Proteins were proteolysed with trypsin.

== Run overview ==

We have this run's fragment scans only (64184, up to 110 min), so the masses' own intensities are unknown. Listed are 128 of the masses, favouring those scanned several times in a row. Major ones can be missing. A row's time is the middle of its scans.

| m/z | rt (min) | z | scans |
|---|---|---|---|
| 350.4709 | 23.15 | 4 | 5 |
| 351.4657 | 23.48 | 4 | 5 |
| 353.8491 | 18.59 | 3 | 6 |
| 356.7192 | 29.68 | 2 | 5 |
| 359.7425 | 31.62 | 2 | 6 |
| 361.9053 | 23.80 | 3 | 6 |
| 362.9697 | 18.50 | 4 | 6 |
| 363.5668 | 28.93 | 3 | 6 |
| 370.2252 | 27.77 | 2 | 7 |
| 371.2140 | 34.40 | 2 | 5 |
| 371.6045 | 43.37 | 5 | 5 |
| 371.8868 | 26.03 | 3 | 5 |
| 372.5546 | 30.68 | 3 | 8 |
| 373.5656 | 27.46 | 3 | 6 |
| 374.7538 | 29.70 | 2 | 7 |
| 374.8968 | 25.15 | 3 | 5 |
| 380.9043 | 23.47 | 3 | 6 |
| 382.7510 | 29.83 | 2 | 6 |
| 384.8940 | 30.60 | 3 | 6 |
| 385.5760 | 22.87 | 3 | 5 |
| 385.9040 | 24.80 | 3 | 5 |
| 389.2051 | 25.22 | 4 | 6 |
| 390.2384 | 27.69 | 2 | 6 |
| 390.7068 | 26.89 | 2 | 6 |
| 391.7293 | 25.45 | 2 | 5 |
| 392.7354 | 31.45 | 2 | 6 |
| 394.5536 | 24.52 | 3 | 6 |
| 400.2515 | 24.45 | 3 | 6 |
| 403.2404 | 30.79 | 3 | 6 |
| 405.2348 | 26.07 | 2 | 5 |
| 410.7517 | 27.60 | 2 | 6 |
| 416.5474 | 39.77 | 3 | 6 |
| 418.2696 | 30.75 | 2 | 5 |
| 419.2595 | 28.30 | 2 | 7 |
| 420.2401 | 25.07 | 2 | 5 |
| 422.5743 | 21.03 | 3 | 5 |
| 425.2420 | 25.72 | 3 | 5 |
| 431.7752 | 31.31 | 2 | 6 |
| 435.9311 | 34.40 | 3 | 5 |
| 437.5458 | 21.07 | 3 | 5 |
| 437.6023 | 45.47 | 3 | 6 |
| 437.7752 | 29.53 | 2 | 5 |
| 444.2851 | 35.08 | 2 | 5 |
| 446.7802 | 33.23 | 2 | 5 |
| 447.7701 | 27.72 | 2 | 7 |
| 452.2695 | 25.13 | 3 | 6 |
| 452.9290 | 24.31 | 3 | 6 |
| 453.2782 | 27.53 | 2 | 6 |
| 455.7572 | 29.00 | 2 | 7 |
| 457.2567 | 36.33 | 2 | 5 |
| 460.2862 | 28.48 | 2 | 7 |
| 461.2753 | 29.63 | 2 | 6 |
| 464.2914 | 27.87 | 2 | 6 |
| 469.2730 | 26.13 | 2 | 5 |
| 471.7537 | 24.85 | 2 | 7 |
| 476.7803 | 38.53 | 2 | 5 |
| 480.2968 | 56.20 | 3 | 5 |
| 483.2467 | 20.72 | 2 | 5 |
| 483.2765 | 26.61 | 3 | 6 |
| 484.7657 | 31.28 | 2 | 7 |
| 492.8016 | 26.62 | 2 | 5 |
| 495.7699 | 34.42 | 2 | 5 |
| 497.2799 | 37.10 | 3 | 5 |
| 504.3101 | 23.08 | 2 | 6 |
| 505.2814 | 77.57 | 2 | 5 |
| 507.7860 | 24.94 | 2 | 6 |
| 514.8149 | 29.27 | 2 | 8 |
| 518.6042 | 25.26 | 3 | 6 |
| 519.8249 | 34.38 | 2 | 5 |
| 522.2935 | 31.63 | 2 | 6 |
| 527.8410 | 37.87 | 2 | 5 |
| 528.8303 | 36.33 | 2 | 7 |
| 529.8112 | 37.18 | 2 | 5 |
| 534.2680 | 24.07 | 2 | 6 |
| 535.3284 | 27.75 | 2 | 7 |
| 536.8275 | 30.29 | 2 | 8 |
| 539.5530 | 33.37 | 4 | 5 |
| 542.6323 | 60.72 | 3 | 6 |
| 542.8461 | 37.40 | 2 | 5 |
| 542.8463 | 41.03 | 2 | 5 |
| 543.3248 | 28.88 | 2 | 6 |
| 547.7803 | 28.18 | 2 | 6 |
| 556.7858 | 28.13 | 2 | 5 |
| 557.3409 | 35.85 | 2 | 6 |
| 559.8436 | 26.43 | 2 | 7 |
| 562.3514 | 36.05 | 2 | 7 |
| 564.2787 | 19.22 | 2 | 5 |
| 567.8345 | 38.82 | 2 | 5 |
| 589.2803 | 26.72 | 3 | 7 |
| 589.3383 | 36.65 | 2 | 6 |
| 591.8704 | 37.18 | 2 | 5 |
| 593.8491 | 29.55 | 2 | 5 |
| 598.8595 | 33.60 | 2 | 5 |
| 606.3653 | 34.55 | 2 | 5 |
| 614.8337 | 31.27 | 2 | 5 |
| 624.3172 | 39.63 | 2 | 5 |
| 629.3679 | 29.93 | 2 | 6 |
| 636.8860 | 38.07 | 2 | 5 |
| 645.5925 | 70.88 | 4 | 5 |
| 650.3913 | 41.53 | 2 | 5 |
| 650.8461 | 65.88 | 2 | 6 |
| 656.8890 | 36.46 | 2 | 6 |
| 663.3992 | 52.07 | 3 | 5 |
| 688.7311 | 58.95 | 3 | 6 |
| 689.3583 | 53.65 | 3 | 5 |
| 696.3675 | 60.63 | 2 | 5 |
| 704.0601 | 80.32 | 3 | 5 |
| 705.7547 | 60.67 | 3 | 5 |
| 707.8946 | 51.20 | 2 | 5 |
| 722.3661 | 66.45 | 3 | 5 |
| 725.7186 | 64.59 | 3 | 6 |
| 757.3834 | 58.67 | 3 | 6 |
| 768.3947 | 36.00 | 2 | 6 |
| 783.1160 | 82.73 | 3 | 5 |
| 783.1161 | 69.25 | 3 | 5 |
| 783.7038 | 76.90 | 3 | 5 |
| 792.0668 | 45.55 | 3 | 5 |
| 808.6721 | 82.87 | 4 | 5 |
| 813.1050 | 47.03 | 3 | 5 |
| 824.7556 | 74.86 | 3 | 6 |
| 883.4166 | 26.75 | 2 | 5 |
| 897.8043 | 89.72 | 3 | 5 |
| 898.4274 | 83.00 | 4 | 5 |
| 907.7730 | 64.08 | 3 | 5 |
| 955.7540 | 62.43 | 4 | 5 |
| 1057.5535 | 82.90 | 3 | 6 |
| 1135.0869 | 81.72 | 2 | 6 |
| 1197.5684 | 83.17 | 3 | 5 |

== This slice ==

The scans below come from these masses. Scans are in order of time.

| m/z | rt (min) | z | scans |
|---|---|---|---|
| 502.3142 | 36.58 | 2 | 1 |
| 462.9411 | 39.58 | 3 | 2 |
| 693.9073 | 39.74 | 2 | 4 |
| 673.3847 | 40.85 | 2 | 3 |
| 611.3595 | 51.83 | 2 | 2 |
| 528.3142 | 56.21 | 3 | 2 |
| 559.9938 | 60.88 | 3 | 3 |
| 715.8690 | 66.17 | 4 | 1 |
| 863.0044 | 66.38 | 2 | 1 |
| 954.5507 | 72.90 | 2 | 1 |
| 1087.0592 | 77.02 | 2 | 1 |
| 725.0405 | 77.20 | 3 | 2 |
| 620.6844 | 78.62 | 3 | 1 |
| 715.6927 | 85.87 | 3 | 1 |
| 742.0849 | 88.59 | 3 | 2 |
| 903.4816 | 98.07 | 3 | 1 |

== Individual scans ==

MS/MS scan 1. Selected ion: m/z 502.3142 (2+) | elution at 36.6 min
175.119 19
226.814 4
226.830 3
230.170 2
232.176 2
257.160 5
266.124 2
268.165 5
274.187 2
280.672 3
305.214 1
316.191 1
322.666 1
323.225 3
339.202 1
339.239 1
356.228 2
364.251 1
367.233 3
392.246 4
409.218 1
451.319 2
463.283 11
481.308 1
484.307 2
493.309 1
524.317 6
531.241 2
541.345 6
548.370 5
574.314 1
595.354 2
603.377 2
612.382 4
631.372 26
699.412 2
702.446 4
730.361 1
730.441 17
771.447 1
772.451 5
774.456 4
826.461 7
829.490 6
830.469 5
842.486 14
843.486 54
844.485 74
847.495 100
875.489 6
Peptide candidates:
* (+304.21)-SAPAVVR [98%]
Fragment ions: b4+ = 631.372 | y1+ = 175.119 | b5+ = 730.441 | b2+ = 463.283 | y5-NH3+ = 524.317 | y5+ = 541.345 | int PAV = 268.165 | y2-NH3+ = 257.160 | b1+ = 392.246 | y6+ = 612.382 | a5+ = 702.446 | int PAVV = 367.233 | a4+ = 603.377 | y3-NH3+ = 356.228 | y2+ = 274.187 | y6-NH3+ = 595.354 | precursor-H2O++ = 493.309 | intact tag = 305.214 | int APAV = 339.202 | a1+ = 364.251

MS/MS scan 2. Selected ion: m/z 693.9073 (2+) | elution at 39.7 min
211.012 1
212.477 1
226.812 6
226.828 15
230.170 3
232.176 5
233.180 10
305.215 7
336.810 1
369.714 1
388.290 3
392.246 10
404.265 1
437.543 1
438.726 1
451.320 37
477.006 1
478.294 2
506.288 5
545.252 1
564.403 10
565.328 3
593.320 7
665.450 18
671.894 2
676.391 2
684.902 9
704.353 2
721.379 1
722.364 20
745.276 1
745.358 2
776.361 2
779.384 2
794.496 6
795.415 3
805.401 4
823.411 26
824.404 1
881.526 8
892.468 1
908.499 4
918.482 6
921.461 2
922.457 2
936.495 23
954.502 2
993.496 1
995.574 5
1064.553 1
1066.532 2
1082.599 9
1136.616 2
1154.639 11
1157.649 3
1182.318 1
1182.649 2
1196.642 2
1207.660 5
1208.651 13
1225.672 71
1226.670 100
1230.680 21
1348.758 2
Peptide candidates:
* (+304.21)-SNSETIK(+304.21) [99%]
Fragment ions: y1+ = 451.320 | b5+ = 823.411 | b6+ = 936.495 | b4+ = 722.364 | y3+ = 665.450 | y2+ = 564.403 | b1+ = 392.246 | precursor-H2O++ = 684.902 | y5+ = 881.526 | b3+ = 593.320 | intact tag = 305.215 | b6-H2O+ = 918.482 | y4+ = 794.496 | y6+ = 995.574 | b2+ = 506.288 | b5-H2O+ = 805.401 | a6+ = 908.499 | a5+ = 795.415 | a3+ = 565.328 | a2+ = 478.294 | b4-H2O+ = 704.353

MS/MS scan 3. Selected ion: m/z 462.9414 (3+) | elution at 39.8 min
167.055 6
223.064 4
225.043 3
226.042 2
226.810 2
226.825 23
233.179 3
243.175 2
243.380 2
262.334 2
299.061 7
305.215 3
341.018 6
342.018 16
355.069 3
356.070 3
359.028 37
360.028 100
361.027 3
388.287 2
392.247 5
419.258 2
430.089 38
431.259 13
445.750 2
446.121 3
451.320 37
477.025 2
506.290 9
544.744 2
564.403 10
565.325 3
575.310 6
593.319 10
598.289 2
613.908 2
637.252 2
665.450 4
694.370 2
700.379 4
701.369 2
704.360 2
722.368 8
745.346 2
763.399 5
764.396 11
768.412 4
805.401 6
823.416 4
The same neutral mass as scan 2, in a different charge state and at about the same time. Recurring here: that scan's b1+, b2+, b3+, b4+, b5+, y1+, y2+ and y3+.
Peptide candidates:
* (+304.21)-SNSETIK(+304.21) [99%]
Fragment ions: y1+ = 451.320 | y2+ = 564.403 | b3+ = 593.319 | b2+ = 506.290 | b4+ = 722.368 | b3-H2O+ = 575.310 | b5-H2O+ = 805.401 | b1+ = 392.247 | y3+ = 665.450 | b5+ = 823.416 | intact tag = 305.215 | a3+ = 565.325 | a4+ = 694.370 | b4-H2O+ = 704.360

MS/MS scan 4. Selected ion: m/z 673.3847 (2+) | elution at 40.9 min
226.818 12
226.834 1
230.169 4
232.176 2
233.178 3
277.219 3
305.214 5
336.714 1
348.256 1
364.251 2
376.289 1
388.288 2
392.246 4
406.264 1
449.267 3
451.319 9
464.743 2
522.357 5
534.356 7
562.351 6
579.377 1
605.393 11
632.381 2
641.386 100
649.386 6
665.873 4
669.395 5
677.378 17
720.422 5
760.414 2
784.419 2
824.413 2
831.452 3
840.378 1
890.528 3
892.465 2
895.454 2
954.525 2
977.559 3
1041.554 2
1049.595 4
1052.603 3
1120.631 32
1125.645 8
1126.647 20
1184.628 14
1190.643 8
Peptide candidates:
* (+304.21)-SGIDM(+15.99)AK(+304.21) [99%]
Fragment ions: precursor-CH4SO++ = 641.386 | b4+ = 677.378 | y3-CH4SO+ = 605.393 | y1+ = 451.319 | a3+ = 534.356 | b3+ = 562.351 | a4+ = 649.386 | intact tag = 305.214 | y2+ = 522.357 | y4-CH4SO+ = 720.422 | y3+ = 669.395 | b1+ = 392.246 | b6-CH4SO+ = 831.452 | y6-CH4SO+ = 890.528 | b2+ = 449.267 | b5-CH4SO+ = 760.414 | a1+ = 364.251 | b5+ = 824.413 | b6+ = 895.454 | y6+ = 954.525 | y4+ = 784.419

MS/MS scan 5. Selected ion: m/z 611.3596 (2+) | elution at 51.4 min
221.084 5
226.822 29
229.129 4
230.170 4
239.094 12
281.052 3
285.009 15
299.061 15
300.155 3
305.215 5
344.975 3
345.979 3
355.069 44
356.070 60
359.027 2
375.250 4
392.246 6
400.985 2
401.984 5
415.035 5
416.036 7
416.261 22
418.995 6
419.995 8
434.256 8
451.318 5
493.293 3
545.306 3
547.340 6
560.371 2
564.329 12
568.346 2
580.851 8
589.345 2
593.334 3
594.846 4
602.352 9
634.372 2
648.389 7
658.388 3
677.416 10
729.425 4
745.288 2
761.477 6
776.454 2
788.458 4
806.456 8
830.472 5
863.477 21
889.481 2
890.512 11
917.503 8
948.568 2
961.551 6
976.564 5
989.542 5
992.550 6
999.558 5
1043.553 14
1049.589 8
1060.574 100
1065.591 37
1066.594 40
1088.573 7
Peptide candidates:
* (+304.21)-STALEGIAR [99%]
Fragment ions: y4+ = 416.261 | b6+ = 863.477 | b3+ = 564.329 | b4+ = 677.416 | precursor-H2O++ = 602.352 | b5+ = 806.456 | b1+ = 392.246 | intact tag = 305.215 | y8+ = 830.472 | b7+ = 976.564 | y2-NH3+ = 229.129 | y7+ = 729.425 | b2+ = 493.293 | y6+ = 658.388 | y5+ = 545.306 | a7+ = 948.568

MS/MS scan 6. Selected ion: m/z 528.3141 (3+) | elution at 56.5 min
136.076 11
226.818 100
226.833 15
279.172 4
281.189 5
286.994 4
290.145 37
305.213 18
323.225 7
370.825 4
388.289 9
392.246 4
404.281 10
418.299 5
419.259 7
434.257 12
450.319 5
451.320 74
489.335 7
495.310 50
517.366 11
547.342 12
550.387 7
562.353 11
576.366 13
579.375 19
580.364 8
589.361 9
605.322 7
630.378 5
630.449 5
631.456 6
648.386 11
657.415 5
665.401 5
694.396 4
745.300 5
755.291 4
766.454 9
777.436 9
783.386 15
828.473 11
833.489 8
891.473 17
Peptide candidates:
* (+304.21)-ELTENLQK(+304.21) [99%]
Fragment ions: y1+ = 451.320 | y2+ = 579.375 | intact tag = 305.213 | b5+ = 891.473 | b1+ = 434.257 | b2+ = 547.342 | b3+ = 648.386 | y2-NH3+ = 562.353 | b4+ = 777.436 | b3-H2O+ = 630.378

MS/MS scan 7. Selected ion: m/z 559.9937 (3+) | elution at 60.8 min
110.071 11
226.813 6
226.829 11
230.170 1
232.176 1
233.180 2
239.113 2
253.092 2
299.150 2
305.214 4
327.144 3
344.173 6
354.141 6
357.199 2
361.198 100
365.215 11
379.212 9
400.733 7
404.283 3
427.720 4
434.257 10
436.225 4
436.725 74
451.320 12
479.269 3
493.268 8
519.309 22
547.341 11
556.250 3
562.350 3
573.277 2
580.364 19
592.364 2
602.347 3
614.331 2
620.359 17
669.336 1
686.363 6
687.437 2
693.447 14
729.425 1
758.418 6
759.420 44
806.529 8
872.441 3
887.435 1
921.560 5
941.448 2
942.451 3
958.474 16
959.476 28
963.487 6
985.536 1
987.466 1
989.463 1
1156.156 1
Peptide candidates:
* (+304.21)-VDTHDLLEK(+304.21) [99%]
Fragment ions: b5++ = 436.725 | b2+ = 519.309 | y2+ = 580.364 | b3+ = 620.359 | y3+ = 693.447 | y1+ = 451.320 | immonium H = 110.071 | b4++ = 379.212 | b6++ = 493.268 | y4+ = 806.529 | int DTH = 354.141 | y5+ = 921.560 | b5-H2O++ = 427.720 | intact tag = 305.214 | b3-H2O+ = 602.347 | b5+ = 872.441 | y2-H2O+ = 562.350 | b1+ = 404.283 | a3+ = 592.364 | int TH = 239.113 | int HD = 253.092 | b8++ = 614.331 | b6+ = 985.536

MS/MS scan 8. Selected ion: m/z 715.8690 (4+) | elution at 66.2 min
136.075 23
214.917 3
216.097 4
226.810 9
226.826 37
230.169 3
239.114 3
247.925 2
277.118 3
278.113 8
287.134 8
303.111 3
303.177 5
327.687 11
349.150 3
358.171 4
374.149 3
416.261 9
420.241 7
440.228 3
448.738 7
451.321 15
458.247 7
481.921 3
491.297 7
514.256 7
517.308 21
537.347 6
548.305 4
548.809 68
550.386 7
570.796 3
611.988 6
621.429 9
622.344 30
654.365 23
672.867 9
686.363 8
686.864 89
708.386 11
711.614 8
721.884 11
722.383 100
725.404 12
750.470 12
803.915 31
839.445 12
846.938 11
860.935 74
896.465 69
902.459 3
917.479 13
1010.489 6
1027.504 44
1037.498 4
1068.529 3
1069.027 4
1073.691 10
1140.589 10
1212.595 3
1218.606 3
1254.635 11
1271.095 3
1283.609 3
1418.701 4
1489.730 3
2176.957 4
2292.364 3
Peptide candidates:
* (+304.21)-DEK(+304.21)DFEAYNLMGNAHTLQR [99%]
Fragment ions: b7++ = 722.383 | b6++ = 686.864 | b9++ = 860.935 | y8+ = 896.465 | b4++ = 548.809 | y9+ = 1027.504 | b8++ = 803.915 | b5++ = 622.344 | y5+ = 654.365 | immonium Y = 136.075 | y4+ = 517.308 | b10++ = 917.479 | y6+ = 725.404 | y7+ = 839.445 | y5++ = 327.687 | y11+ = 1254.635 | y10+ = 1140.589 | y3+ = 416.261 | precursor-NH3++++ = 711.614 | int YN = 278.113 | y9++ = 514.256 | b3++ = 491.297 | b1+ = 420.241 | y8++ = 448.738 | y9-NH3+ = 1010.489 | y2+ = 303.177 | b13++ isotope = 1069.027 | int AYN = 349.150 | int FE = 277.118 | y10++ = 570.796 | y8-NH3++ = 440.228 | y18-NH3++ = 1212.595 | int HT = 239.114 | int MGN = 303.111 | int MGNA = 374.149 | b13++ = 1068.529

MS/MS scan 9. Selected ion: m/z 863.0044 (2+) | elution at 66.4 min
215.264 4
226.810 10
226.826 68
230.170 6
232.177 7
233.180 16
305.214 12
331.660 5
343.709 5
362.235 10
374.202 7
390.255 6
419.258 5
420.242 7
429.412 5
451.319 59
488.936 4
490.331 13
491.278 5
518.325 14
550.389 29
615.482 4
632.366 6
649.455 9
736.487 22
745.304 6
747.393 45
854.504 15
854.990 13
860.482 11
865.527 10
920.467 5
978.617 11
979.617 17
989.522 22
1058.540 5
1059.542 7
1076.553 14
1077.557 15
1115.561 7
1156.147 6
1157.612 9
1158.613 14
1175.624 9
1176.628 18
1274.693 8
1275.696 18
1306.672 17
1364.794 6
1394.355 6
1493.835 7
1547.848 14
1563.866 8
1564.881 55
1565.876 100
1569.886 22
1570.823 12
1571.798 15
Peptide candidates:
* (+304.21)-GGVNDLESVVK(+304.21) [99%]
Fragment ions: y1+ = 451.319 | b5+ = 747.393 | y2+ = 550.389 | b7+ = 989.522 | y4+ = 736.487 | b8+ isotope = 1077.557 | b3+ = 518.325 | b8+ = 1076.553 | a3+ = 490.331 | intact tag = 305.214 | y6+ = 978.617 | b6+ = 860.482 | b1+ = 362.235 | y5+ = 865.527 | b9-H2O+ = 1157.612 | y3+ = 649.455 | b9+ = 1175.624 | b10+ = 1274.693 | b4+ = 632.366 | b2+ = 419.258 | b8-H2O+ = 1058.540

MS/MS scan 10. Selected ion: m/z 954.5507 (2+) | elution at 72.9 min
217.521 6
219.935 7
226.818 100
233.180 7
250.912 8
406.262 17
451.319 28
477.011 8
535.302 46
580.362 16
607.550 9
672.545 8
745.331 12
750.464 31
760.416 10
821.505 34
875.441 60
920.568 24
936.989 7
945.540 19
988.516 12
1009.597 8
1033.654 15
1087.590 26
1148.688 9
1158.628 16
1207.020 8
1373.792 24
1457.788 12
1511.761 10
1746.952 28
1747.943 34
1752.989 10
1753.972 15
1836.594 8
Peptide candidates:
* (+304.21)-TEPQDIVAGLEK(+304.21) [99%]
Fragment ions: b5+ = 875.441 | b2+ = 535.302 | y5+ = 821.505 | y4+ = 750.464 | y1+ = 451.319 | b7+ = 1087.590 | y6+ = 920.568 | y10+ = 1373.792 | precursor-H2O++ = 945.540 | b1+ = 406.262 | y2+ = 580.362 | b8+ = 1158.628 | y7+ = 1033.654 | b6+ = 988.516 | b11+ = 1457.788 | b4+ = 760.416 | y8+ = 1148.688

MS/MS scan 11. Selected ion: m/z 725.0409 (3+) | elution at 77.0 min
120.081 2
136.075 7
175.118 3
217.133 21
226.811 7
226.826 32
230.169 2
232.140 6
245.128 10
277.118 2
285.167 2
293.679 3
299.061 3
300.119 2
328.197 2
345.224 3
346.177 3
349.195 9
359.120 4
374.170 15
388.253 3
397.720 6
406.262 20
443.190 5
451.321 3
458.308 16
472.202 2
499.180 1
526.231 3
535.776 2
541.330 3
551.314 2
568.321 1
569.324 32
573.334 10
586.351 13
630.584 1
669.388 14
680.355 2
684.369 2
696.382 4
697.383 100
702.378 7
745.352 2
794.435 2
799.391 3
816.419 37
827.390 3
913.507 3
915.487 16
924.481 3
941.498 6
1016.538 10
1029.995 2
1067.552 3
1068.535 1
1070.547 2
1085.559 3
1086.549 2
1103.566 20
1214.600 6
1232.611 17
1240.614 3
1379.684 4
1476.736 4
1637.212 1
Peptide candidates:
* (+304.21)-TYQPFESTVNEDLLGR [99%]
Fragment ions: b3+ = 697.383 | y7+ = 816.419 | b2+ = 569.324 | int PF-CO = 217.133 | y10+ = 1103.566 | b1+ = 406.262 | y11+ = 1232.611 | y8+ = 915.487 | y4+ = 458.308 | int PFE = 374.170 | a3+ = 669.388 | int PF = 245.128 | y9+ = 1016.538 | y5+ = 573.334 | immonium Y = 136.075 | y6+ = 702.378 | b5+ = 941.498 | y2+ = 232.140 | y11-H2O+ = 1214.600 | int NED = 359.120 | y12+ = 1379.684 | y13+ = 1476.736 | a5+ = 913.507 | a2+ = 541.330 | y10-H2O+ = 1085.559 | y1+ = 175.118 | y7-NH3+ = 799.391 | b5-NH3+ = 924.481 | b8-H2O+ = 1240.614 | y3+ = 345.224 | y6-H2O+ = 684.369 | b2-H2O+ = 551.314 | y3-NH3+ = 328.197 | b3-NH3+ = 680.355 | int NEDL = 472.202 | immonium F = 120.081 | y10-NH3+ = 1086.549 | b4+ = 794.435 | int FE = 277.118 | b6+ = 1070.547

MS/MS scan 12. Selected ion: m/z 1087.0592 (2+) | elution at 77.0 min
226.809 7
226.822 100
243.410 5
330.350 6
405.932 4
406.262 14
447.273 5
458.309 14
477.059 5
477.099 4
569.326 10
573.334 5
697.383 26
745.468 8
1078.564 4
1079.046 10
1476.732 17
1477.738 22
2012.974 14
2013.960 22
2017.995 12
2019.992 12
Same neutral mass as scan 11, in a different charge state and at about the same time. The peaks in common include that scan's b1+, b2+, b3+, y4+, y5+ and y13+.
Peptide candidates:
* (+304.21)-TYQPFESTVNEDLLGR [90%]
Fragment ions: b3+ = 697.383 | y13+ isotope = 1477.738 | y13+ = 1476.732 | b1+ = 406.262 | y4+ = 458.309 | b2+ = 569.326 | y5+ = 573.334

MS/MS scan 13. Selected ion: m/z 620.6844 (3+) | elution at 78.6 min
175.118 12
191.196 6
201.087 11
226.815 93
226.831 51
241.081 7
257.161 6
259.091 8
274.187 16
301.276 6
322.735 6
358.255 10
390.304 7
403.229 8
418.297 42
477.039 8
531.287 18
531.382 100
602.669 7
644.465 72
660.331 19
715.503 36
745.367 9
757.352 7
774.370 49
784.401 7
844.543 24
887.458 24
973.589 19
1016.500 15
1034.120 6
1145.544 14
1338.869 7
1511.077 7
Peptide candidates:
* (+304.21)-ILIAEELNEQEVR [99%]
Fragment ions: b2+ = 531.382 | b3+ = 644.465 | y6+ = 774.370 | b1+ = 418.297 | b4+ = 715.503 | b5+ = 844.543 | y7+ = 887.458 | b6+ = 973.589 | y5+ = 660.331 | y4+ = 531.287 | y2+ = 274.187 | y8+ = 1016.500 | y9+ = 1145.544 | y1+ = 175.118 | int AE = 201.087 | int EE = 259.091 | y3+ = 403.229 | a1+ = 390.304 | y6-NH3+ = 757.352 | int EE-H2O = 241.081 | y2-NH3+ = 257.161

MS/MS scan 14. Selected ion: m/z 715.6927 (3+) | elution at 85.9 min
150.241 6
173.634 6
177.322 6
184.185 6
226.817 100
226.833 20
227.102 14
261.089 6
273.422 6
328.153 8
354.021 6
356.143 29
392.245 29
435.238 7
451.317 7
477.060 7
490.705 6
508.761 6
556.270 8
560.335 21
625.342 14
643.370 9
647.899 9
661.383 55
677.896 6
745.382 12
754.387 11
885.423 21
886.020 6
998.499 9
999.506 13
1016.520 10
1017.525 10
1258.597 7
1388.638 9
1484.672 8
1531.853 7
Peptide candidates:
* (+304.21)-SPATPEEMLMEIARHE [99%]
Fragment ions: b4+ = 661.383 | int PEE = 356.143 | b1+ = 392.245 | y7+ = 885.423 | b3+ = 560.335 | y5+ = 625.342 | int PE = 227.102 | b15++ = 999.506 | y6+ = 754.387 | b7+ isotope = 1017.525 | b7+ = 1016.520 | b4-H2O+ = 643.370 | y8+ = 998.499 | y9-H2O++ = 556.270 | y12+ = 1484.672 | y10+ = 1258.597 | int EM = 261.089

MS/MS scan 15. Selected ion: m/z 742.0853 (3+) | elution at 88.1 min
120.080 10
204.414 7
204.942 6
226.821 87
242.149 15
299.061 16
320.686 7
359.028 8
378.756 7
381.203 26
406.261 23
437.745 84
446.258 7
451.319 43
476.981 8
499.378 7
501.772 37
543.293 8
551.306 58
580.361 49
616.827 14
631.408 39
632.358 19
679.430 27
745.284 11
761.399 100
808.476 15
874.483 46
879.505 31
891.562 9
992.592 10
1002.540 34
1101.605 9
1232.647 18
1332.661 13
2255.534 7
Peptide candidates:
* (+304.21)-TPQ(+0.98)ELQVMIAEVEK(+304.21) [95%]
Fragment ions: b4+ = 761.399 | y2+ = 580.361 | b5+ = 874.483 | y1+ = 451.319 | b6+ = 1002.540 | y5+ = 879.505 | y3+ = 679.430 | b1+ = 406.261 | b3+ = 632.358 | b8+ = 1232.647 | y4+ = 808.476 | int LQ = 242.149 | y6+ = 992.592 | b7+ = 1101.605

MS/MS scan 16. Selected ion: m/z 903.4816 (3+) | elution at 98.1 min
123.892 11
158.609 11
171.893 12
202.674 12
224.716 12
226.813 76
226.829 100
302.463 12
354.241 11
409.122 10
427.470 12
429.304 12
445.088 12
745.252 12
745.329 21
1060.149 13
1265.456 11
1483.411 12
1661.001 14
Peptide candidates: no confident match

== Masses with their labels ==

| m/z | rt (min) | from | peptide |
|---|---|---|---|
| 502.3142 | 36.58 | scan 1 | (+304.21)-SAPAVVR |
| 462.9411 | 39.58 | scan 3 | (+304.21)-SNSETIK(+304.21) |
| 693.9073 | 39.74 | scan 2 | (+304.21)-SNSETIK(+304.21) |
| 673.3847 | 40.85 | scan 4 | (+304.21)-SGIDM(+15.99)AK(+304.21) |
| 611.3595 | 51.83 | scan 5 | (+304.21)-STALEGIAR |
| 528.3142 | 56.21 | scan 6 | (+304.21)-ELTENLQK(+304.21) |
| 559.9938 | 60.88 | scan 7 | (+304.21)-VDTHDLLEK(+304.21) |
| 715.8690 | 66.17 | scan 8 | (+304.21)-DEK(+304.21)DFEAYNLMGNAHTLQR |
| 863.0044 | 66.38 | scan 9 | (+304.21)-GGVNDLESVVK(+304.21) |
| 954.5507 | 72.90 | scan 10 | (+304.21)-TEPQDIVAGLEK(+304.21) |
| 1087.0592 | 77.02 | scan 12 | (+304.21)-TYQPFESTVNEDLLGR |
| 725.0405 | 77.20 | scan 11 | (+304.21)-TYQPFESTVNEDLLGR |
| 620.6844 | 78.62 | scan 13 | (+304.21)-ILIAEELNEQEVR |
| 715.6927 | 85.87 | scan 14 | (+304.21)-SPATPEEMLMEIARHE |
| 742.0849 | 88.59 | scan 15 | (+304.21)-TPQ(+0.98)ELQVMIAEVEK(+304.21) |
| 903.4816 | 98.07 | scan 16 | no label |